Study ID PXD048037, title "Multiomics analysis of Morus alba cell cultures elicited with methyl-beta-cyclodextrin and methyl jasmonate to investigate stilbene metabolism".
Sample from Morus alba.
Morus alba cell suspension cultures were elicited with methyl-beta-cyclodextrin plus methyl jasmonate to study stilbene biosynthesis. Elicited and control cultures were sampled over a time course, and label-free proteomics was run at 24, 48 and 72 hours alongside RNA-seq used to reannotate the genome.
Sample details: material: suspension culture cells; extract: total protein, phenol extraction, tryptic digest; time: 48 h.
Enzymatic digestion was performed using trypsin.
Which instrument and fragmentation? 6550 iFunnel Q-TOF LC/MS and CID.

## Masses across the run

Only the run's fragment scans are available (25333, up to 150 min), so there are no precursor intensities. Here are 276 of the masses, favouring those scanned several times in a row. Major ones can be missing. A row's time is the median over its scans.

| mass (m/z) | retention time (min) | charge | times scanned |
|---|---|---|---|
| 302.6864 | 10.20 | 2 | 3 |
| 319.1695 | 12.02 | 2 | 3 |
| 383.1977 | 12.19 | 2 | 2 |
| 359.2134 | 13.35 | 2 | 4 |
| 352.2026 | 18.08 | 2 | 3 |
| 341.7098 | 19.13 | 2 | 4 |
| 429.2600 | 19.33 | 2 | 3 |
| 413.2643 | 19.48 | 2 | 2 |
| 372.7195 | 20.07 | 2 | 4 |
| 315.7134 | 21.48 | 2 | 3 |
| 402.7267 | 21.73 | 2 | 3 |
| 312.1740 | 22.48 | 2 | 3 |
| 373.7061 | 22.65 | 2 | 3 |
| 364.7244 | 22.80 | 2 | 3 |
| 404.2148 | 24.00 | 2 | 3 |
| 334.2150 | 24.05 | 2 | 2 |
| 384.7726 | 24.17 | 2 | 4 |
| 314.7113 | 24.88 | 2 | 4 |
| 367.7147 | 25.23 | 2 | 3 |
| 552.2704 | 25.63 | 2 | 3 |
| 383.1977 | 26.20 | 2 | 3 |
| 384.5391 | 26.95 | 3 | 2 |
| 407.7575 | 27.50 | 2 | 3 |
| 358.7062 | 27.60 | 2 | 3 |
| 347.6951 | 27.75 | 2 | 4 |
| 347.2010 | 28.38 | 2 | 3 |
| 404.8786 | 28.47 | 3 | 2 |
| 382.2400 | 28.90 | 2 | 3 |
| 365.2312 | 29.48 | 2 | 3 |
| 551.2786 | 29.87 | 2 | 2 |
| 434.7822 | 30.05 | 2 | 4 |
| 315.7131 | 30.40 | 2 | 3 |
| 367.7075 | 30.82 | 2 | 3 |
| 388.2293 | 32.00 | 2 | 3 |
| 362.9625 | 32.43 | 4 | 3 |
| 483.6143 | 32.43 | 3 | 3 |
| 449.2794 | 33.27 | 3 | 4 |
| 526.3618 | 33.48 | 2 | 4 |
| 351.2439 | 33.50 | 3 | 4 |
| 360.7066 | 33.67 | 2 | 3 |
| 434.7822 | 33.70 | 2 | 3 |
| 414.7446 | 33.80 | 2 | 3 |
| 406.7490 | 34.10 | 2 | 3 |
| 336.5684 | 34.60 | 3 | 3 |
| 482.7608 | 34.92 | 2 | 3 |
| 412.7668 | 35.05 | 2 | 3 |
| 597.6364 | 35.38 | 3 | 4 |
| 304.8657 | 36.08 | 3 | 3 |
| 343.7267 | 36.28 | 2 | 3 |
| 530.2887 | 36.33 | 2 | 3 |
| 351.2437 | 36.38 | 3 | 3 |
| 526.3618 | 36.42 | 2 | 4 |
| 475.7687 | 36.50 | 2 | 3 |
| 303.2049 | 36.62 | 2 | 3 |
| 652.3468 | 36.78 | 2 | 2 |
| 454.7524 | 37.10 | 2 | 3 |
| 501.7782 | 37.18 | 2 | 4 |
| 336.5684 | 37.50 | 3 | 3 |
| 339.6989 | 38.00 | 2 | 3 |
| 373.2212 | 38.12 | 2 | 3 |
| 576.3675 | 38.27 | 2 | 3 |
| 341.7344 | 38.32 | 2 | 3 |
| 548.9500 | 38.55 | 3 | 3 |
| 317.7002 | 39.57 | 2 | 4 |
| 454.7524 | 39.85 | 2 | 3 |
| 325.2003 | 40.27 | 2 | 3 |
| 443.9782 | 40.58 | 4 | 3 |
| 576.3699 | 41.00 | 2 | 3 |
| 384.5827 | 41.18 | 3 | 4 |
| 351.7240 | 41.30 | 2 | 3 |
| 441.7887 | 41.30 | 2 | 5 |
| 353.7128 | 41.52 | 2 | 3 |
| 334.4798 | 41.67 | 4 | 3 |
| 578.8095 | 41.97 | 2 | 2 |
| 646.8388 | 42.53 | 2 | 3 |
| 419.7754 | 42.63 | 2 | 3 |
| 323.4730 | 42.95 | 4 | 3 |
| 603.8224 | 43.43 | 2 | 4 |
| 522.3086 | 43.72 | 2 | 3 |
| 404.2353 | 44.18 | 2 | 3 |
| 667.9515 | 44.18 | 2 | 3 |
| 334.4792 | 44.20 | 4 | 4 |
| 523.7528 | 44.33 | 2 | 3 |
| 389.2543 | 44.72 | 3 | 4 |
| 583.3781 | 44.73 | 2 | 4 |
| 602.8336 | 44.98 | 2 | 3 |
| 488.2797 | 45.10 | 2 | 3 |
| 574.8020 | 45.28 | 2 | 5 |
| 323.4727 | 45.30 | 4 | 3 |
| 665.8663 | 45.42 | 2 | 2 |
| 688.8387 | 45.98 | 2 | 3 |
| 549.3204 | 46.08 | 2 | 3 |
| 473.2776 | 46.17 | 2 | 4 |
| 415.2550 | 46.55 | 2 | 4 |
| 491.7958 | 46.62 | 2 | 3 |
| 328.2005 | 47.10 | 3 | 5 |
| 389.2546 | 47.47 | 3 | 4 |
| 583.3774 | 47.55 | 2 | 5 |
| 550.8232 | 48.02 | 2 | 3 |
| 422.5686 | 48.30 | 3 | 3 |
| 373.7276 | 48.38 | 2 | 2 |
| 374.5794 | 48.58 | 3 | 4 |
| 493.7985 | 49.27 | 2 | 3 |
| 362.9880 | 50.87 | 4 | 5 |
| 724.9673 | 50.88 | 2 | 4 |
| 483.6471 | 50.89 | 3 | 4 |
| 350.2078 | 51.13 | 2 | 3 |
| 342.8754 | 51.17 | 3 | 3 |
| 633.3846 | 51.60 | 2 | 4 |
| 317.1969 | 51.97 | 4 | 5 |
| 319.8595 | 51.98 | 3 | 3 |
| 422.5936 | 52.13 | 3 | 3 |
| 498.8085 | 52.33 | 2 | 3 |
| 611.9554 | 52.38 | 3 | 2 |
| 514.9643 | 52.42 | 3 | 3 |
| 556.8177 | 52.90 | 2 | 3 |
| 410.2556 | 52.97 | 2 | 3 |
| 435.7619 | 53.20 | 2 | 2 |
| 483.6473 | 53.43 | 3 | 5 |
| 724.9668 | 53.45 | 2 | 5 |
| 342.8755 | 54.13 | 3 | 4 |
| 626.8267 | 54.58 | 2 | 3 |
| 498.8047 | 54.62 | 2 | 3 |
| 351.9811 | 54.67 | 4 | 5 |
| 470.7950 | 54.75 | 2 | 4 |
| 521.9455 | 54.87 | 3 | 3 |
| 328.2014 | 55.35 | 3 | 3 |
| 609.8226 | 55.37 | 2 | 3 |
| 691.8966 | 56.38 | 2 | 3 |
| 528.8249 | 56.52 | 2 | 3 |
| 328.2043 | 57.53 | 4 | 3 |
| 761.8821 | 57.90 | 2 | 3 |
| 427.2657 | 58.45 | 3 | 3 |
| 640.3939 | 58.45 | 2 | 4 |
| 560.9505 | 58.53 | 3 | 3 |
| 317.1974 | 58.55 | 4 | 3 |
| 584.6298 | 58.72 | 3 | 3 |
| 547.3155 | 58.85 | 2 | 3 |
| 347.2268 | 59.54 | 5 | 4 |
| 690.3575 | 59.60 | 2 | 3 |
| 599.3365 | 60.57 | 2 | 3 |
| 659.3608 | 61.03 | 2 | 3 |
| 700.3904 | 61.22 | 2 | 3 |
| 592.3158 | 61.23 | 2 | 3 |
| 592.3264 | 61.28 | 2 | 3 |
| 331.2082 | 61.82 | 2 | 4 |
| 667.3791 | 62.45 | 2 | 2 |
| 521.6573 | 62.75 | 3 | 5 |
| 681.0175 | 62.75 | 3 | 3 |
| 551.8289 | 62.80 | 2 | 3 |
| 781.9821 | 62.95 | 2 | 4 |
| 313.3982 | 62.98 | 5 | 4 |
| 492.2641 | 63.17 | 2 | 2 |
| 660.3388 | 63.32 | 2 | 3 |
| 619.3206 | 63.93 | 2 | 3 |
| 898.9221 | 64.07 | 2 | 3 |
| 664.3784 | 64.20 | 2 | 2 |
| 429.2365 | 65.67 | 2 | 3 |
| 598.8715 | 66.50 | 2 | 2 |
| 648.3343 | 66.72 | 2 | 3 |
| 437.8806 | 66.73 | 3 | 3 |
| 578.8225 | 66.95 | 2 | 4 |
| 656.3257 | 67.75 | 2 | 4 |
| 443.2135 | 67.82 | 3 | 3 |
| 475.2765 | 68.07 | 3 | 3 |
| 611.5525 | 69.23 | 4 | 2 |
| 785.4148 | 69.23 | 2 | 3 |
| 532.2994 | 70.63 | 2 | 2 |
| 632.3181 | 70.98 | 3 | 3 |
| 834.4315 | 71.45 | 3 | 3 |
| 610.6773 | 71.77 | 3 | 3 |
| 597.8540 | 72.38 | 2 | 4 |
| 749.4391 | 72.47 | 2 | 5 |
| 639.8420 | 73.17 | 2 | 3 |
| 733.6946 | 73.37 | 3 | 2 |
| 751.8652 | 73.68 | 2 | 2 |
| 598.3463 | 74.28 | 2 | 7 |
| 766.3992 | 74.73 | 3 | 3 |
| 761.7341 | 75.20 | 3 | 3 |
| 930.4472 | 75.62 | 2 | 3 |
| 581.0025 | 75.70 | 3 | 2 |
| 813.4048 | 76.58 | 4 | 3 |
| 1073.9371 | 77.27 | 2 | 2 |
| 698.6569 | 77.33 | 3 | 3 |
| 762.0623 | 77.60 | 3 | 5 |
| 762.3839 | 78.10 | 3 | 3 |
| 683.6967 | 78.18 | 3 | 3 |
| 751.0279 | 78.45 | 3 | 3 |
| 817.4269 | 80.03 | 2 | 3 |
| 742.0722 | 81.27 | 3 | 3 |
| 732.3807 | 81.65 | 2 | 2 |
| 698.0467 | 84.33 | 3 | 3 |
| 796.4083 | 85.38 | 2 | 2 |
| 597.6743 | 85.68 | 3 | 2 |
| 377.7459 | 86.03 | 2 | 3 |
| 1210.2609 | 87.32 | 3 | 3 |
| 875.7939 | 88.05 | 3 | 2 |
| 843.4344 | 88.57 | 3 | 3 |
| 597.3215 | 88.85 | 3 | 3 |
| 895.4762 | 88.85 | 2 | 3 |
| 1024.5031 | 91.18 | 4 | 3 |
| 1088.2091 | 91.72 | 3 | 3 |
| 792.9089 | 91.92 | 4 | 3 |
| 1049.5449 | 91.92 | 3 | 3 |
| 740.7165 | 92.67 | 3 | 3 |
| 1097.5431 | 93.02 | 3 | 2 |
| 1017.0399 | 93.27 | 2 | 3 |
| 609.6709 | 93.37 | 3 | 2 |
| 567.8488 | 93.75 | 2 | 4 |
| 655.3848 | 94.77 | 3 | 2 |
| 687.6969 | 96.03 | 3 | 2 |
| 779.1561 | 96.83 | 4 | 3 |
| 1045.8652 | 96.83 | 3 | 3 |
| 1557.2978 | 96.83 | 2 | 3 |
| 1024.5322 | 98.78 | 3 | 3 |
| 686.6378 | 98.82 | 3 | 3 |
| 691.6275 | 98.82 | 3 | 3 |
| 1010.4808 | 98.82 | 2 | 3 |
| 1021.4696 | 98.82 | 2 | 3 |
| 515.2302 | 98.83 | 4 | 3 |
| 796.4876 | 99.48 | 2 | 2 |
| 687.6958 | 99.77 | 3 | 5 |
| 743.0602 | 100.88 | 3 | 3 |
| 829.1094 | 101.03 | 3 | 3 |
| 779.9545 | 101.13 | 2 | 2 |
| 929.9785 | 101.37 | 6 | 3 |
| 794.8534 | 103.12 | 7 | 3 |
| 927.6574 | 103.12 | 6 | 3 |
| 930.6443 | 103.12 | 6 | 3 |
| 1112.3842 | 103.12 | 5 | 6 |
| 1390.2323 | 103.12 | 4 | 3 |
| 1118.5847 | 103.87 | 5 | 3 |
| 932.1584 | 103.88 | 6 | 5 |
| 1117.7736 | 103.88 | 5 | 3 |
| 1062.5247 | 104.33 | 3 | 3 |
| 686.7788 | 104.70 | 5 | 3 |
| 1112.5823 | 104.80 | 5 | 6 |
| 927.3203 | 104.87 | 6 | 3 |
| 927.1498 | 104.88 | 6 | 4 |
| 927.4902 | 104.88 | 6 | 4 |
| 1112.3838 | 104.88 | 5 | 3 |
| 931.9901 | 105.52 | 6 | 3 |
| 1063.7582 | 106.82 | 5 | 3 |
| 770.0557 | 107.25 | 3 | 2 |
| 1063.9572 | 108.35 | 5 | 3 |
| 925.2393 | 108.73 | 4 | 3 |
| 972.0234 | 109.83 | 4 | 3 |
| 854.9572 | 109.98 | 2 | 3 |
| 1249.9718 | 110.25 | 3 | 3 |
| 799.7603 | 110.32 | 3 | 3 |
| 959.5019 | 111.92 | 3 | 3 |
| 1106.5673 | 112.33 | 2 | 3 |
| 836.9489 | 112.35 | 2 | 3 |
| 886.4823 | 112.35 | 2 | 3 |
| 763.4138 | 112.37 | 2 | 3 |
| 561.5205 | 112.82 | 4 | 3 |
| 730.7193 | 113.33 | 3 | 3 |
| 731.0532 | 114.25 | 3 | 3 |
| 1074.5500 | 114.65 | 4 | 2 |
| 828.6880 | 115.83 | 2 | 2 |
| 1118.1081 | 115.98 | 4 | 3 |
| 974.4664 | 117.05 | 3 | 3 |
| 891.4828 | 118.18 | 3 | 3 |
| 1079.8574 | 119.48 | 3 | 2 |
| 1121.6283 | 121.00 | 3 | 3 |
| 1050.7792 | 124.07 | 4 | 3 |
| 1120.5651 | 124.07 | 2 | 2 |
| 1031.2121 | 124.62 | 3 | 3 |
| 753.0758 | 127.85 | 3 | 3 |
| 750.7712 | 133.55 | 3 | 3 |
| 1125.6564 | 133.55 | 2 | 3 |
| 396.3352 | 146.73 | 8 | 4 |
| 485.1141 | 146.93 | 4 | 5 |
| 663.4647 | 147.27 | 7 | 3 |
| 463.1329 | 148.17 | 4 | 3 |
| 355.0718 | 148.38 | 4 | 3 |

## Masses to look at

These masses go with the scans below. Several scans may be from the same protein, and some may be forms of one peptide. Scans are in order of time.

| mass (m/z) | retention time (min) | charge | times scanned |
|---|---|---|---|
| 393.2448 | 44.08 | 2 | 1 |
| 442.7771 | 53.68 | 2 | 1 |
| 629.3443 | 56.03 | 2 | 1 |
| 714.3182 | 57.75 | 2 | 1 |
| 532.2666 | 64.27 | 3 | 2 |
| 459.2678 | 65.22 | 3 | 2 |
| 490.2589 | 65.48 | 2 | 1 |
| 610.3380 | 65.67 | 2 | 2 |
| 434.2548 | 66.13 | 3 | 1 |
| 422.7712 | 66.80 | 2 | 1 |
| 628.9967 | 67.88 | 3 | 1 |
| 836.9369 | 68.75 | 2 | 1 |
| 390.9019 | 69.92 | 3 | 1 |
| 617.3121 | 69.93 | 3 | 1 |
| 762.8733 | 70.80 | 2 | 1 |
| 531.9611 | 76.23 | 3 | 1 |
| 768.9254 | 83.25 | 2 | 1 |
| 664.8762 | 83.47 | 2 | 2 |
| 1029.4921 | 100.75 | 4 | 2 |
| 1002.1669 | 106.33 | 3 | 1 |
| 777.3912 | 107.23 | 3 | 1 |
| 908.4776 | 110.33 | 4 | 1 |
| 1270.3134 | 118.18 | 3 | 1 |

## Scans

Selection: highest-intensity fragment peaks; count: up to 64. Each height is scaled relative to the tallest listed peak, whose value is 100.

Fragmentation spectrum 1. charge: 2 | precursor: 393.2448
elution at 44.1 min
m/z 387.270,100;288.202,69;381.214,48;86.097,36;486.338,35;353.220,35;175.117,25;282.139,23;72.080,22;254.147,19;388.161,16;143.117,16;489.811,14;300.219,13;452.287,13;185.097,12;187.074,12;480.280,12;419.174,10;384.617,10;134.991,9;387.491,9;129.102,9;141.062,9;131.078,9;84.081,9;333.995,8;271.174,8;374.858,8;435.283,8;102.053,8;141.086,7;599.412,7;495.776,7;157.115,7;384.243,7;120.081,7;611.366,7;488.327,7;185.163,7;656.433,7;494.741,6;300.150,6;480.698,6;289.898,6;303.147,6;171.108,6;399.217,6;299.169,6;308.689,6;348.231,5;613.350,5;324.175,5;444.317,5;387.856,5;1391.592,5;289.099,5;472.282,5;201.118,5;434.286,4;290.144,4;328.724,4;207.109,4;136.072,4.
Fragment assignments:
y1 175.117
y2 288.202
y3 387.270
y4 486.338
y5 599.412
y5^2+ 300.219
y6 656.433
y6^2+ 328.724
b2 187.074
b3 300.150
b4 399.217
b6 611.366
y2-NH3 271.174
b3-H2O 282.139
b4-H2O 381.214
b5-H2O 480.280
a1 102.053
p-H2O^2+ 384.243
imm. V 72.080
imm. L/I 86.097
What it could be:
  EGLVVLR [0.90]

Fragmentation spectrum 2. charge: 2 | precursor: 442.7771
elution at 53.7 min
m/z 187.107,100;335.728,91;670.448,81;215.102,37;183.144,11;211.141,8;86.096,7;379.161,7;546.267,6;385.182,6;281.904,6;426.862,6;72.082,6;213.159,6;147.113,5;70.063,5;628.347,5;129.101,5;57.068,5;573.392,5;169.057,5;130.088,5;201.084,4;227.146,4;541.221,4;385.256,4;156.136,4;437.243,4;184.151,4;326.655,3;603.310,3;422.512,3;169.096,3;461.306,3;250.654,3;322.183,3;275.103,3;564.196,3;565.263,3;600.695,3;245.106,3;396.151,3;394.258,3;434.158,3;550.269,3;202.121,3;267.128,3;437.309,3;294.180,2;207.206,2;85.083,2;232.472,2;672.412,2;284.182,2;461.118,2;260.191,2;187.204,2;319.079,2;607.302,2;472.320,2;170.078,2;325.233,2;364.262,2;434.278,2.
Fragment assignments:
y1 147.113
y5 573.392
y6 670.448
y6^2+ 335.728
y7^2+ 385.256
b2 215.102
y1-H2O 129.101
y1-NH3 130.088
a2 187.107
int PLLI 437.309
imm. P 70.063
imm. V 72.082
imm. L/I 86.096
What it could be:
  DVPLLISK [0.85]

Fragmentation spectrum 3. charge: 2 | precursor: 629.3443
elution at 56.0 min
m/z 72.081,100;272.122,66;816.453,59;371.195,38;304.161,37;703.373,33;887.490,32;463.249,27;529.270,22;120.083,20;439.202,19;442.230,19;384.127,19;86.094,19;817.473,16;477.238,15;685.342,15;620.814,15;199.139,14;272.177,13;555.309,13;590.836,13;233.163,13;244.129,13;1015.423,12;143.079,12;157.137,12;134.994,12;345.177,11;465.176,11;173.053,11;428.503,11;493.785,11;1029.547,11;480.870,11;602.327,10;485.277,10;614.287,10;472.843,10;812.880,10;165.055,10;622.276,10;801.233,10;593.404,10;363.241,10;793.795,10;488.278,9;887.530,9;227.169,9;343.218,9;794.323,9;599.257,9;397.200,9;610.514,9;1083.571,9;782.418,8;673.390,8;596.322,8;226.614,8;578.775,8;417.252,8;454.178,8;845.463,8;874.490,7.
Fragment assignments:
y2 304.161
y3 417.252
y4 488.278
y5 602.327
y6 703.373
y7 816.453
y8 887.490
y9^2+ 493.785
b2 173.053
b3 272.122
b4 371.195
b5 442.230
b6 555.309
b11 1083.571
y9-NH3^2+ 485.277
a3 244.129
imm. V 72.081
imm. L/I 86.094
What it could be:
  GDVVAITNALER [0.99]

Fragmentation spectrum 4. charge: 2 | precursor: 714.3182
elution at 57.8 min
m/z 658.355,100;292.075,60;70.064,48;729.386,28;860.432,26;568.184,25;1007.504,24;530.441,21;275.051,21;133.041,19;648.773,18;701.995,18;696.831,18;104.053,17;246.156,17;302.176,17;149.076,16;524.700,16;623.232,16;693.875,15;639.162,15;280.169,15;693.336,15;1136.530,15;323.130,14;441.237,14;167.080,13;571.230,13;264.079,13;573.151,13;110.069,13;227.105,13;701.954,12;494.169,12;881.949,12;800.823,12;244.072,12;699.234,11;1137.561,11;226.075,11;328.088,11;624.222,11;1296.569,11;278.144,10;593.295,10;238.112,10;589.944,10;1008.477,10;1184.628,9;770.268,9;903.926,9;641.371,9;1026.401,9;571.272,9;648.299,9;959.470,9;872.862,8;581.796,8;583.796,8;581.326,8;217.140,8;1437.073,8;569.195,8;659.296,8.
Fragment assignments:
y2 246.156
y6 658.355
y7 729.386
y8 860.432
y9 1007.504
y10 1136.530
y11 1296.569
b2 292.075
b4 568.184
b5 699.234
b6 770.268
a2 264.079
imm. P 70.064
imm. M 104.053
imm. C(cam) 133.041
What it could be:
  MC[+57.0215]EFMAPSLDAR [0.90]

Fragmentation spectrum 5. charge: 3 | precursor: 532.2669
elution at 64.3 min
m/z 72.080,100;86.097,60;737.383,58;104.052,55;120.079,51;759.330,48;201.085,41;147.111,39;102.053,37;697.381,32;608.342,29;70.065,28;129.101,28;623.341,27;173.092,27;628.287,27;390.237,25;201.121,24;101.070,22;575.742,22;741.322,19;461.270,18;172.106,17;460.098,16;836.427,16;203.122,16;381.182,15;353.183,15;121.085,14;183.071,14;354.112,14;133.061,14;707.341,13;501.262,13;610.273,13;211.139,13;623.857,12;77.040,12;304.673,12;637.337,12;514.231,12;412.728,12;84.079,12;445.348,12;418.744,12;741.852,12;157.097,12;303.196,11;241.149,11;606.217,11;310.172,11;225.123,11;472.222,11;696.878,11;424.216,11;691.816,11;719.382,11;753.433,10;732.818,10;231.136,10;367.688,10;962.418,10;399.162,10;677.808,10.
Fragment assignments:
y1 147.111
y4 390.237
y5 461.270
y5^2+ 231.136
y6 608.342
y6^2+ 304.673
y7 737.383
b6 628.287
b7 759.330
y1-H2O 129.101
y7-H2O 719.382
b2-H2O 225.123
b3-H2O 353.183
b4-H2O 424.216
b6-H2O 610.273
b7-H2O 741.322
a1 102.053
int GV 157.097
imm. V 72.080
imm. K-NH3 84.079
imm. L/I 86.097
imm. Q 101.070
imm. M 104.052
imm. F 120.079
What it could be:
  EIQAGEMVEFASGVK [0.99]

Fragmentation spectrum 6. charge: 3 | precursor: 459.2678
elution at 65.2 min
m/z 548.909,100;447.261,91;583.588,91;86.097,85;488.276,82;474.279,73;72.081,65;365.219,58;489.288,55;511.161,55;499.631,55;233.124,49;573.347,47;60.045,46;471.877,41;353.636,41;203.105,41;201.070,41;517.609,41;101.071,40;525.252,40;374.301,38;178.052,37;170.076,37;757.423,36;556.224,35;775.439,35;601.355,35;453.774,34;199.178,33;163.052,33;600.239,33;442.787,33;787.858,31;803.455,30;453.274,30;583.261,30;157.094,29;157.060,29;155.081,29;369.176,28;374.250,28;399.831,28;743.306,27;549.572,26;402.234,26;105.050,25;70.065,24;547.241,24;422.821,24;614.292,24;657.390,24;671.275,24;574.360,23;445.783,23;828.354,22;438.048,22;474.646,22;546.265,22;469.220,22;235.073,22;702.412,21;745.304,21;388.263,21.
Fragment assignments: -
What it could be: none found

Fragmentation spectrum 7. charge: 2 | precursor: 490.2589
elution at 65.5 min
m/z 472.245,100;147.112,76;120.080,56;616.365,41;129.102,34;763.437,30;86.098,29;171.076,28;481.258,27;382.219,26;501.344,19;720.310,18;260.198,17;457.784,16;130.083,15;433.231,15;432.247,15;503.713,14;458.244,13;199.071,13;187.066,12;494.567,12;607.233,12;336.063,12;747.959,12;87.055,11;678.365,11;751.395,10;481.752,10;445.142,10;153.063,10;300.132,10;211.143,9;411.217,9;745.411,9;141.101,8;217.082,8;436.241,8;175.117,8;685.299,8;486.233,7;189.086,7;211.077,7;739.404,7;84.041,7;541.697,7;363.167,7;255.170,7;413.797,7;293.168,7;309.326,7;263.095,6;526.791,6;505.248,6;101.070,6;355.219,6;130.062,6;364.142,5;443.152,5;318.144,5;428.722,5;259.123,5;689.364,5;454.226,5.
Fragment assignments:
y1 147.112
y2 260.198
y4 501.344
y5 616.365
y6 763.437
y6^2+ 382.219
b2 217.082
b5 607.233
b6 720.310
y1-H2O 129.102
y6-H2O 745.411
b2-H2O 199.071
a2 189.086
p-H2O^2+ 481.258
p-NH3^2+ 481.752
imm. L/I 86.098
imm. Q 101.070
imm. F 120.080
What it could be:
  [+27.9949]-STFDQLLK [0.70]
  S[+27.9949]TFDQLLK [0.15]
  ST[+27.9949]FDQLLK [0.05]

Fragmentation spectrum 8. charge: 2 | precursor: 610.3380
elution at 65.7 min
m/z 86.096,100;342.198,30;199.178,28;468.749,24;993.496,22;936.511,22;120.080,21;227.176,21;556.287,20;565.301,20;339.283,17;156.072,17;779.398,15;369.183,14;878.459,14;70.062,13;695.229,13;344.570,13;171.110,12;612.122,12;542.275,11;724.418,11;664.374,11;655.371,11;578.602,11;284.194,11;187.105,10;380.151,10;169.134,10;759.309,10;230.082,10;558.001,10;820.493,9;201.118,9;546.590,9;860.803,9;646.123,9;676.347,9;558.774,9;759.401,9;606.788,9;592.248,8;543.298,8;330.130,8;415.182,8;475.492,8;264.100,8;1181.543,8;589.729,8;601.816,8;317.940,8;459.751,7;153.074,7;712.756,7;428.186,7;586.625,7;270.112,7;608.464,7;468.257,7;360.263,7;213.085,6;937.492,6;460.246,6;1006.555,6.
Fragment assignments:
y1 156.072
y3 270.112
y4 369.183
y5 468.257
y6 565.301
y7 664.374
y8 779.398
y9 878.459
y10 993.496
b2 227.176
b3 342.198
b5 556.287
b6 655.371
a2 199.178
p-NH3^2+ 601.816
imm. P 70.062
imm. L/I 86.096
What it could be:
  LIDVDVPVVGGH [0.99]

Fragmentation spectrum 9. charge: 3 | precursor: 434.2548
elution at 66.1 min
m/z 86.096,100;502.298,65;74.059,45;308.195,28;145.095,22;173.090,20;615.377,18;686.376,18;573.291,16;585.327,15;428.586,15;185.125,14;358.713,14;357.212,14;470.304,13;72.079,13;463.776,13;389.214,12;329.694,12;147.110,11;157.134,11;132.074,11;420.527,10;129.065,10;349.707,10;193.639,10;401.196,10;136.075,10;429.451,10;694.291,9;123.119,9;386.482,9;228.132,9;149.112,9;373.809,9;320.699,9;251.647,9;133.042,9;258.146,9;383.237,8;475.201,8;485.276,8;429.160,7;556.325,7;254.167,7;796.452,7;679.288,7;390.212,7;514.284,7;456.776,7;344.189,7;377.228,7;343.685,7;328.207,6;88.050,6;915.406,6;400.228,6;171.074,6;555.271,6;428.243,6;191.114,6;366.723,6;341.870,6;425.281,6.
Fragment assignments:
y1^2+ 74.059
y3 389.214
y4 502.298
y5 615.377
y5^2+ 308.195
y6^2+ 358.713
b2 173.090
b4 357.212
b5 470.304
b6 585.327
b7 686.376
y2-NH3 258.146
y4-NH3 485.276
y6-H2O^2+ 349.707
y8-H2O^2+ 463.776
y10-NH3^2+ 556.325
a2 145.095
p-H2O^3+ 428.243
p-NH3^3+ 428.586
int LN 228.132
imm. L/I 86.096
What it could be:
  TAIAIDTILNQK [0.99]

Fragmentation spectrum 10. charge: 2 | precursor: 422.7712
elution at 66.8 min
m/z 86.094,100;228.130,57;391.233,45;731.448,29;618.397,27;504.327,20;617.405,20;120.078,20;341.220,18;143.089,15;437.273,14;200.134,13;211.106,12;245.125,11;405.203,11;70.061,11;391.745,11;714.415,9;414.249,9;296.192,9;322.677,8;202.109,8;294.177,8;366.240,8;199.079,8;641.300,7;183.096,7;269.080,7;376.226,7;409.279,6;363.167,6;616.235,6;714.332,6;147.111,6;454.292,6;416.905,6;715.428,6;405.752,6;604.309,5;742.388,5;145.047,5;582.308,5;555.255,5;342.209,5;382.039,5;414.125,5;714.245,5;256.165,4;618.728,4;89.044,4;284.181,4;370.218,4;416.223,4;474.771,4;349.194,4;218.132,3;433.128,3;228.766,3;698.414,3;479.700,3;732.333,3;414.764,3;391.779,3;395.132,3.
Fragment assignments:
y1 147.111
y2 294.177
y3 391.233
y4 504.327
y5 617.405
y6 731.448
b2 228.130
b3 341.220
b6 698.414
y6-NH3 714.415
b2-NH3 211.106
b4-NH3 437.273
p-NH3^2+ 414.249
imm. L/I 86.094
imm. F 120.078
What it could be:
  LNILPFK [0.99]

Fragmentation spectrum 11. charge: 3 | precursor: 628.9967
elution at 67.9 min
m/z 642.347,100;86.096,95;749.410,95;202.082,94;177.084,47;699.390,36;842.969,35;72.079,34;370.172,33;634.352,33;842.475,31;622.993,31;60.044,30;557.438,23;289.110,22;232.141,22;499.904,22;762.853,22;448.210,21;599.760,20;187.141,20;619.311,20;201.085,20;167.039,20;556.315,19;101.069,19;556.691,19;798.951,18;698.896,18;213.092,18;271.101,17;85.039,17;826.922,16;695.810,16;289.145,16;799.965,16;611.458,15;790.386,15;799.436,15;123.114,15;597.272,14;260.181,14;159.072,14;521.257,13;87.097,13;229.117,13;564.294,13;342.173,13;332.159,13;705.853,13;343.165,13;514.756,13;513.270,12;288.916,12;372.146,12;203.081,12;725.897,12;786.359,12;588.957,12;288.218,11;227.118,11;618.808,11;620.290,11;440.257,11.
Fragment assignments:
y2 232.141
y11^2+ 564.294
y13^2+ 642.347
y14^2+ 698.896
y15^2+ 749.410
y16^2+ 798.951
y17^2+ 842.475
b2 202.082
b3 289.110
b3-H2O 271.101
b4-H2O 370.172
a1 60.044
p-H2O^3+ 622.993
imm. V 72.079
imm. L/I 86.096
What it could be:
  SNSVTIGVADGHIGFVVGR [0.90]

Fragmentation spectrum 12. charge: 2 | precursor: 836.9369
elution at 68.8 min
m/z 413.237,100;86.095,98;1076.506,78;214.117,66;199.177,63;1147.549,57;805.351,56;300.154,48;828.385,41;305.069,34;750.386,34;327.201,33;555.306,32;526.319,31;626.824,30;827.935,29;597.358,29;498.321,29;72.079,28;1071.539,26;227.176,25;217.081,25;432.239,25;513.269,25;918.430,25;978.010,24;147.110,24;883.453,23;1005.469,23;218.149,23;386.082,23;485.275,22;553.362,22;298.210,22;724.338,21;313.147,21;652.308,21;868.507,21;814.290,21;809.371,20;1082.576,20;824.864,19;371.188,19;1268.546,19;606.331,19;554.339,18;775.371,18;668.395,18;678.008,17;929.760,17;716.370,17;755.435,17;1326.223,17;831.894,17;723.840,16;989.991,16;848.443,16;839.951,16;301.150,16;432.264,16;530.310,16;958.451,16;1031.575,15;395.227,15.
Fragment assignments:
y1 147.110
y2 218.149
y4 432.239
y7 805.351
y8 918.430
y9 1005.469
y10 1076.506
y11 1147.549
y14^2+ 723.840
b2 227.176
b3 298.210
b4 413.237
b5 526.319
b6 597.358
b7 668.395
b8 755.435
b9 868.507
b4-H2O 395.227
a2 199.177
p-H2O^2+ 827.935
int LAD 300.154
int ADIA 371.188
imm. V 72.079
imm. L/I 86.095
y14^2+ 13C 724.338
What it could be:
  LLADIAASIDEEDVAK [0.99]

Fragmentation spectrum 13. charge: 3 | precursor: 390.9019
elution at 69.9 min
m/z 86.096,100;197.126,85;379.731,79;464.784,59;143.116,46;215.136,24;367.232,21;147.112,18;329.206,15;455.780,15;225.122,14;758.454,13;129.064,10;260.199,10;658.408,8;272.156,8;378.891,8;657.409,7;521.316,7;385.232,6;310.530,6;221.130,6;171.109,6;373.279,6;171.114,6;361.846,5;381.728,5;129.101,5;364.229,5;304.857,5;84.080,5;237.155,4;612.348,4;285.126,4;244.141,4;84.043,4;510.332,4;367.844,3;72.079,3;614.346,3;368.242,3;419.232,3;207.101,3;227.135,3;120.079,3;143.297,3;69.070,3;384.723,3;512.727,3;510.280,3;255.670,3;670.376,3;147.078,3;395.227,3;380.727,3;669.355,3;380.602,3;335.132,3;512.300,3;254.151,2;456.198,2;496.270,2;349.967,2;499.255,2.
Fragment assignments:
y1 147.112
y2 260.199
y3 373.279
y4 510.332
y4^2+ 255.670
y5 657.409
y5^2+ 329.206
y6 758.454
y6^2+ 379.731
y8^2+ 464.784
y1-H2O 129.101
y8-H2O^2+ 455.780
b2-H2O 225.122
b4-H2O 395.227
b5-H2O 496.270
a2 215.136
a3 272.156
int IG-CO 143.116
int IG 171.114
imm. E-H2O 84.043
imm. K-NH3 84.080
imm. L/I 86.096
imm. F 120.079
What it could be:
  EIGLTFHLLK [0.99]

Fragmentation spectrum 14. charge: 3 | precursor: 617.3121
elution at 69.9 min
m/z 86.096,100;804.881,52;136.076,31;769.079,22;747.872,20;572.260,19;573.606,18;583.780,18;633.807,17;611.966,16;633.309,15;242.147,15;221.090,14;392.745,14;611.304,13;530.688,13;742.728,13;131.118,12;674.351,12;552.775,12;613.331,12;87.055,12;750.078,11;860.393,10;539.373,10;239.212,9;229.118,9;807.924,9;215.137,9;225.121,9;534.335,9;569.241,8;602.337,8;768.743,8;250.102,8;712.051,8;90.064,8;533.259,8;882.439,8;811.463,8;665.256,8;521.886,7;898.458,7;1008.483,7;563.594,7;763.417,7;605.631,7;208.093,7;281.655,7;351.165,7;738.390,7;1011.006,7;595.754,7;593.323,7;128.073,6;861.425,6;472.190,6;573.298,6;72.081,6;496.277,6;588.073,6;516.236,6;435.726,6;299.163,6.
Fragment assignments:
y7 861.425
y8 1008.483
y9^2+ 533.259
y10^2+ 583.780
y11^2+ 633.309
y14^2+ 804.881
b2 242.147
y15-NH3^2+ 860.393
b2-NH3 225.121
p-H2O^3+ 611.304
imm. V 72.081
imm. L/I 86.096
y11^2+ 13C 633.807
What it could be:
  LQDDLVTGFHFSVSER [0.90]

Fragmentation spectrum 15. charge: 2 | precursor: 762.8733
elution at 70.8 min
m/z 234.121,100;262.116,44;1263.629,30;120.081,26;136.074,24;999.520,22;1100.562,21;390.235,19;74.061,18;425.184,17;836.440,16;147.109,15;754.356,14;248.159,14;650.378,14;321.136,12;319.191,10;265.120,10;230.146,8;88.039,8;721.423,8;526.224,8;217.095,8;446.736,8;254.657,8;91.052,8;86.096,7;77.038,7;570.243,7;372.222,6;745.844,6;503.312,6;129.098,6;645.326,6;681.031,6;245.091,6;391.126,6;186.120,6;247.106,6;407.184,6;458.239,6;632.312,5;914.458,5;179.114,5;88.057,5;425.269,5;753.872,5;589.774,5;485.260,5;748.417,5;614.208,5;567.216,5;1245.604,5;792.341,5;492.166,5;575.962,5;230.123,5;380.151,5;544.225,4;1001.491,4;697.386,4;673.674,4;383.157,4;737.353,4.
Fragment assignments:
y2 248.159
y3 319.191
y4 390.235
y5 503.312
y6 650.378
y7 721.423
y8 836.440
y9 999.520
y10 1100.562
y11 1263.629
y11^2+ 632.312
b2 262.116
b3 425.184
b4 526.224
y2-H2O 230.146
y4-H2O 372.222
y11-H2O 1245.604
b2-NH3 245.091
a2 234.121
p-H2O^2+ 753.872
p-NH3^2+ 754.356
imm. T 74.061
imm. L/I 86.096
imm. D 88.039
imm. F 120.081
imm. Y 136.074
What it could be:
  NFYTYDAFIAATK [0.99]

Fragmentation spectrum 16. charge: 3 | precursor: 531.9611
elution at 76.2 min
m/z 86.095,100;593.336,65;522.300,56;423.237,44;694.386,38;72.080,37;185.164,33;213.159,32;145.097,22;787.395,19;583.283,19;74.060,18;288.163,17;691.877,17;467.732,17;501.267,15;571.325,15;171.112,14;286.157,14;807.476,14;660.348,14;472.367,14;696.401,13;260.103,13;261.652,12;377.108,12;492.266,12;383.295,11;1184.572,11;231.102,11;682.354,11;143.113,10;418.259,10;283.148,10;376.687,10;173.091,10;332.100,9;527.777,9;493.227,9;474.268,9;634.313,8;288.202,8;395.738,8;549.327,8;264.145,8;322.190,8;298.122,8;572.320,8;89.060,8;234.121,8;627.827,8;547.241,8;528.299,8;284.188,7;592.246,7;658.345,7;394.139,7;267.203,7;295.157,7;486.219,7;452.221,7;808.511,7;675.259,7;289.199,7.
Fragment assignments:
y2 322.190
y3 423.237
y4 522.300
y4^2+ 261.652
y5 593.336
y6 694.386
y7 807.476
b2 213.159
b5 571.325
b7 787.395
y5-H2O^2+ 288.163
y10-H2O^2+ 583.283
y12-H2O^2+ 682.354
a2 185.164
int TA-CO 145.097
int AV 171.112
int TA 173.091
int VC[+57.0215] 260.103
int C[+57.0215]SE 377.108
imm. V 72.080
imm. T 74.060
imm. L/I 86.095
What it could be:
  VLVVC[+57.0215]SEITAVTFR [0.99]

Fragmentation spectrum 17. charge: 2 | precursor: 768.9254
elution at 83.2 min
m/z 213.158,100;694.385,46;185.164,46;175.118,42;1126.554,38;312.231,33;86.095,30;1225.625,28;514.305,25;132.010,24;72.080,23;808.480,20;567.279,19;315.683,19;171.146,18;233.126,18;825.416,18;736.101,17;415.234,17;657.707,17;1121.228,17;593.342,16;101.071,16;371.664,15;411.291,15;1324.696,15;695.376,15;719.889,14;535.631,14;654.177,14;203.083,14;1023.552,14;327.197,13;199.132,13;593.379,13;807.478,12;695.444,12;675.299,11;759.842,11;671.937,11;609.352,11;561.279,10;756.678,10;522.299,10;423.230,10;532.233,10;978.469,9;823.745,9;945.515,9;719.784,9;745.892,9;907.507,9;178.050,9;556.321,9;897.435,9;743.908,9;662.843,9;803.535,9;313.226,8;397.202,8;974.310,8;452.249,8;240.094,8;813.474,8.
Relative to scan 16, this peptide measures about 57.03 Da lighter. Recurring here: that scan's b2, y3, y4, y5, y6 and y7. Moved by the same mass: scan 16's b5 to 514.305.
Fragment assignments:
y1 175.118
y3 423.230
y4 522.299
y5 593.342
y6 694.385
y7 807.478
y9 1023.552
y10 1126.554
y11 1225.625
y12 1324.696
y12^2+ 662.843
b2 213.158
b3 312.231
b4 411.291
b5 514.305
a2 185.164
int VC 203.083
int LVVC 415.234
imm. V 72.080
imm. L/I 86.095
What it could be:
  VLVVCSEITAVTFR [0.99]

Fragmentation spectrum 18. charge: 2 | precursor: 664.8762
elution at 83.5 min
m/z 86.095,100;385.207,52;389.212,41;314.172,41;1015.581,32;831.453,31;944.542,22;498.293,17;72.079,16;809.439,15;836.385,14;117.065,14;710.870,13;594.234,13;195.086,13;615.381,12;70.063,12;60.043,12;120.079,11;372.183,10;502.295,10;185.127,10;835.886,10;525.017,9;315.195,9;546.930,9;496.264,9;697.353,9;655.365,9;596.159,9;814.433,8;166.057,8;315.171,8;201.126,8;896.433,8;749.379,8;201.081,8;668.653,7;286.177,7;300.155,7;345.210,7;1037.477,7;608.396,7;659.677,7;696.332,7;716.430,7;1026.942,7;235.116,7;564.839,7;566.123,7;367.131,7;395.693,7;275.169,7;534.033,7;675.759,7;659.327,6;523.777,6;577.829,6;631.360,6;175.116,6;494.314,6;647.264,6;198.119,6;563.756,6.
Compared with scan 9, this peptide measures about 28.00 Da heavier. The peaks in common include that scan's y3, y4 and y5. Moved by the same mass: that scan's b4 to 385.207, b5 to 498.293.
Fragment assignments:
y2 275.169
y3 389.212
y4 502.295
y5 615.381
y6 716.430
y7 831.453
y8 944.542
y9 1015.581
y10^2+ 564.839
b3 314.172
b4 385.207
b5 498.293
y3-NH3 372.183
y7-NH3 814.433
b8-H2O 809.439
a3 286.177
int AI 185.127
int AID 300.155
imm. L/I 86.095
What it could be:
  [+27.9949]-TAIAIDTILNQK [0.90]

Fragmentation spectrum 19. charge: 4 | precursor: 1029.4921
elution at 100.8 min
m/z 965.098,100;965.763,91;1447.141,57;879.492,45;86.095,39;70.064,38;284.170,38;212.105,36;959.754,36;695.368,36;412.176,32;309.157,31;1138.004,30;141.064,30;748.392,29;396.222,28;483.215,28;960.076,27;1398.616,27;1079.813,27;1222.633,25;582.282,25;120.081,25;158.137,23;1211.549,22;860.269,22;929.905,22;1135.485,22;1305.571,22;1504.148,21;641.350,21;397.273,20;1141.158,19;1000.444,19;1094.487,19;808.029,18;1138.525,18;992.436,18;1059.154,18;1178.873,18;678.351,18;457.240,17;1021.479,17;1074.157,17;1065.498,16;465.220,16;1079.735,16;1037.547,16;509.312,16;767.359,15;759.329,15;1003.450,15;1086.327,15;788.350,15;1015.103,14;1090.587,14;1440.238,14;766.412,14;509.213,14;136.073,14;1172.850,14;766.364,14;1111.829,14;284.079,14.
Fragment assignments:
y2 284.170
y16^2+ 1000.444
y18^2+ 1138.004
y19^2+ 1211.549
y19^3+ 808.029
y22^2+ 1398.616
y23^2+ 1447.141
y23^3+ 965.098
y24^2+ 1504.148
b5 412.176
b6 483.215
b7 582.282
b8 695.368
b9 766.412
b10 879.492
b12 1037.547
b14 1222.633
b9-H2O 748.392
b13-H2O 1090.587
int NPP 309.157
imm. P 70.064
imm. L/I 86.095
imm. F 120.081
imm. Y 136.073
What it could be:
  ADGPAAVLAIGTANPPNYFFQTDYPDFYFHITNSDHK [0.90]

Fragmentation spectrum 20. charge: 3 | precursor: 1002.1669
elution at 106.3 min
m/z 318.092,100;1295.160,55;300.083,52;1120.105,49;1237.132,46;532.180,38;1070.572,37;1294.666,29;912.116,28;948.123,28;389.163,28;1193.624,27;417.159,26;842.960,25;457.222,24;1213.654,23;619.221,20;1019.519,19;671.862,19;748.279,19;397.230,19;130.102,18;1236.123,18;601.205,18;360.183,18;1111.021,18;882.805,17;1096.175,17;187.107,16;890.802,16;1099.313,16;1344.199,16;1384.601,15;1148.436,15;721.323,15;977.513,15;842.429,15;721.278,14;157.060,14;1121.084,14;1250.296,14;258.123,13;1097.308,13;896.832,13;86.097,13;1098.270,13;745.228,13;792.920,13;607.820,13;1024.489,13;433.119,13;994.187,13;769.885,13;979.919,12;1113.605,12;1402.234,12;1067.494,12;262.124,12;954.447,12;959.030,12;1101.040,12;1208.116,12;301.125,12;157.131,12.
Fragment assignments:
y11 1213.654
y14^2+ 792.920
y19^2+ 1070.572
y20^2+ 1120.105
y21^2+ 1193.624
y22^2+ 1237.132
y23^2+ 1294.666
y24^2+ 1344.199
b3 318.092
b4 417.159
b5 532.180
b6 619.221
b3-H2O 300.083
b6-H2O 601.205
b7-H2O 748.279
a4 389.163
imm. L/I 86.097
y23^2+ 13C 1295.160
What it could be:
  DSDVDSFVEDVLVNEKPWASGVQEVLK [0.90]

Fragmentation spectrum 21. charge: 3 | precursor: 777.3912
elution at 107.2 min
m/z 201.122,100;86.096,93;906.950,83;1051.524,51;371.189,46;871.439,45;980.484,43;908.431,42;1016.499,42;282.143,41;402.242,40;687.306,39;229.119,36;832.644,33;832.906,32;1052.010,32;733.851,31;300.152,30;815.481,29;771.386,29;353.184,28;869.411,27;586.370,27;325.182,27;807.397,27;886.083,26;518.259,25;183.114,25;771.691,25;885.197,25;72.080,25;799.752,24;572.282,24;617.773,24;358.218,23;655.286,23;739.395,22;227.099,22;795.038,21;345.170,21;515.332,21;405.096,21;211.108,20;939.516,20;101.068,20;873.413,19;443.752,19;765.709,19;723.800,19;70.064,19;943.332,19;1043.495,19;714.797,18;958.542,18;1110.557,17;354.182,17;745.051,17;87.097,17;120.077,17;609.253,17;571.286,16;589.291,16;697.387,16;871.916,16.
Fragment assignments:
y3 402.242
y4 515.332
y5 586.370
y7 815.481
y8^2+ 443.752
y14^2+ 733.851
y15^2+ 807.397
y16^2+ 871.439
y17^2+ 906.950
y18^2+ 980.484
y20^2+ 1051.524
b2 229.119
b3 300.152
b4 371.189
b5 518.259
b6 589.291
y6-NH3 697.387
b2-H2O 211.108
b3-H2O 282.143
b4-H2O 353.184
b6-H2O 571.286
a2 201.122
p-H2O^3+ 771.386
imm. V 72.080
imm. L/I 86.096
What it could be:
  EVAAFAQFGSDLDAATQALLNR with a sodium ion in place of a proton (+21.982 Da); the site is not settled [0.90]

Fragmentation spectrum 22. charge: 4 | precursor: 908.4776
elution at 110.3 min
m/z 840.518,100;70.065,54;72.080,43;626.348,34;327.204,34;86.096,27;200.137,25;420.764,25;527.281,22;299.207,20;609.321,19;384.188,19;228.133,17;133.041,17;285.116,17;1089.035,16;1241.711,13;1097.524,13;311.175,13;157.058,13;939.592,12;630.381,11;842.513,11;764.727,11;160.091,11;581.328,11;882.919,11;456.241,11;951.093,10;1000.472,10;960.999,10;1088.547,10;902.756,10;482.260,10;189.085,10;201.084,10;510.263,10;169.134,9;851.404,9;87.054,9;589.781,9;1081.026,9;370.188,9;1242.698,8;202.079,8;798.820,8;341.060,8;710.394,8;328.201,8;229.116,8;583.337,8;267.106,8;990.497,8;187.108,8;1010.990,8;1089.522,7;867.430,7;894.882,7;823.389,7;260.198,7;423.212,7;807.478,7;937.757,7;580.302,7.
Fragment assignments:
y2 260.198
y6 630.381
y8 840.518
y8^2+ 420.764
y9 939.592
y12 1241.711
b2 228.133
b3 327.204
b4 456.241
b5 527.281
b6 626.348
b20^2+ 1097.524
b5-NH3 510.263
b6-NH3 609.321
b20-H2O^2+ 1088.547
b20-NH3^2+ 1089.035
a1 87.054
a2 200.137
a3 299.207
int ST 189.085
int EA 201.084
int VE 229.116
int PIAAE 482.260
int PIAAEV 581.328
imm. P 70.065
imm. V 72.080
imm. L/I 86.096
imm. C(cam) 133.041
What it could be:
  NLVEAVADNC[+57.0215]PDAFIHIISNPVNSTVPIAAEVLK [0.90]

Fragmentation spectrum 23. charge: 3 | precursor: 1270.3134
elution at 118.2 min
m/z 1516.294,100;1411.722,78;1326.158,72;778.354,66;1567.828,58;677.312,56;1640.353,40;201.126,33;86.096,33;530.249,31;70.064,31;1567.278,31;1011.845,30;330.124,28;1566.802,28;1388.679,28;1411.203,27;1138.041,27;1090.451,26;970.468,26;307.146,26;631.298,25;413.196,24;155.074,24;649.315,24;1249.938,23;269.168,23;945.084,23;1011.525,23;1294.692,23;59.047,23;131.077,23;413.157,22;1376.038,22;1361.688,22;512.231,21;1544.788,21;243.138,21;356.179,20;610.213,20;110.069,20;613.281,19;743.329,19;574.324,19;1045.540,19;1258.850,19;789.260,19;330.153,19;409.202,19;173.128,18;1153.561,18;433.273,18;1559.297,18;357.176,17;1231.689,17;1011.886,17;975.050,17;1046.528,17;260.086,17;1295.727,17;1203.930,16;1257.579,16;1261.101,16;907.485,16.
Fragment assignments:
y5 574.324
y13 1294.692
y24^2+ 1326.158
y26^2+ 1411.203
y28^2+ 1516.294
y29^2+ 1566.802
y30^2+ 1640.353
b2 201.126
b5 530.249
b6 677.312
b7 778.354
b10 1045.540
b5-H2O 512.231
a2 173.128
int LDQ 357.176
imm. P 70.064
imm. L/I 86.096
imm. H 110.069
What it could be:
  SLEEAFTPIGISDWNSIFWIAHPGGPAILDQVEAK [0.90]

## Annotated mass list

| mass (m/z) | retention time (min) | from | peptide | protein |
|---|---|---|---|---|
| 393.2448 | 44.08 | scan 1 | EGLVVLR | atp4 |
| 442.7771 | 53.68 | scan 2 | DVPLLISK | CHS4 |
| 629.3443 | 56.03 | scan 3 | GDVVAITNALER | Alpha-soluble NSF attachment protein (W9QCB6) |
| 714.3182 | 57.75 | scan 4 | MC[+57.0215]EFMAPSLDAR | CHS4 |
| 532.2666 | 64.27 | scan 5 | EIQAGEMVEFASGVK | atp1 |
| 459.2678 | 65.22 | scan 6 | no label | - |
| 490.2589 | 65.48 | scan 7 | [+27.9949]-STFDQLLK (site uncertain) | Endochitinase 1 (W9RW85) |
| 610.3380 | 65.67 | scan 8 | LIDVDVPVVGGH | Malate dehydrogenase (W9QNR6) |
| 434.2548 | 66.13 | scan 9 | TAIAIDTILNQK | atp1 |
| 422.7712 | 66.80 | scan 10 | LNILPFK | sulfate adenylyltransferase (W9RXT4) |
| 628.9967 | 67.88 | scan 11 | SNSVTIGVADGHIGFVVGR | RNA-binding protein Nova-1 (W9QT90) |
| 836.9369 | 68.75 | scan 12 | LLADIAASIDEEDVAK | Alpha-soluble NSF attachment protein (W9QCB6) |
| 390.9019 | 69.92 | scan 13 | EIGLTFHLLK | CHS4 |
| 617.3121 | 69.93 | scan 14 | LQDDLVTGFHFSVSER | atp4 |
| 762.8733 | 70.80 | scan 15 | NFYTYDAFIAATK | Endochitinase 1 (W9RW85) |
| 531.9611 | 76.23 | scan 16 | VLVVC[+57.0215]SEITAVTFR | CHS4 |
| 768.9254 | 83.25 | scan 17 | VLVVCSEITAVTFR | CHS4 |
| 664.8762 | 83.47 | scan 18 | [+27.9949]-TAIAIDTILNQK | atp1 |
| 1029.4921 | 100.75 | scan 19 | ADGPAAVLAIGTANPPNYFFQTDYPDFYFHITNSDHK | CHS4 |
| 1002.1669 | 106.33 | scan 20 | DSDVDSFVEDVLVNEKPWASGVQEVLK | Altered inheritance of mitochondria protein 32 (W9SPZ8) |
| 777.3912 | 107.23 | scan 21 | EVAAFAQFGSDLDAATQALLNR + a sodium ion in place of a proton (+21.982 Da) (site open) | atp1 |
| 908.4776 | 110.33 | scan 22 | NLVEAVADNC[+57.0215]PDAFIHIISNPVNSTVPIAAEVLK | Malate dehydrogenase (W9QNR6) |
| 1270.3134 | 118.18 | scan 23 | SLEEAFTPIGISDWNSIFWIAHPGGPAILDQVEAK | CHS4 |

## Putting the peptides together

- Scans 1 and 14: 2 peptides of ATP synthase protein MI25 (atp4, A0A411GRY6, Morus notabilis). These scans cover residues 146-161 and 178-184 of its 198 residues.
- Scans 2, 4, 13, 16, 17, 19 and 23: 6 peptides of Chalcone synthase 4 (CHS4, A0A1B2LQS3, Morus notabilis). These scans cover residues 16-52, 86-97, 189-202, 263-280 and 285-319 of its 394 residues.
- Scans 3 and 12: 2 peptides of Alpha-soluble NSF attachment protein (L484_012284, W9QCB6, Morus notabilis). These scans cover residues 228-239 and 255-270 of its 310 residues.
- Scans 5, 9, 18 and 21: 3 peptides of ATP synthase subunit alpha (atp1, A0A411GRW3, Morus notabilis). These scans cover residues 48-62, 178-189 and 402-423 of its 509 residues.
- Scans 7 and 15: 2 peptides of Endochitinase 1 (L484_014360, W9RW85, Morus notabilis). These scans cover residues 84-91 and 102-114 of its 325 residues.
- Scans 8 and 22: 2 peptides of Malate dehydrogenase (L484_015952, W9QNR6, Morus notabilis). These scans cover residues 176-209 and 242-253 of its 396 residues.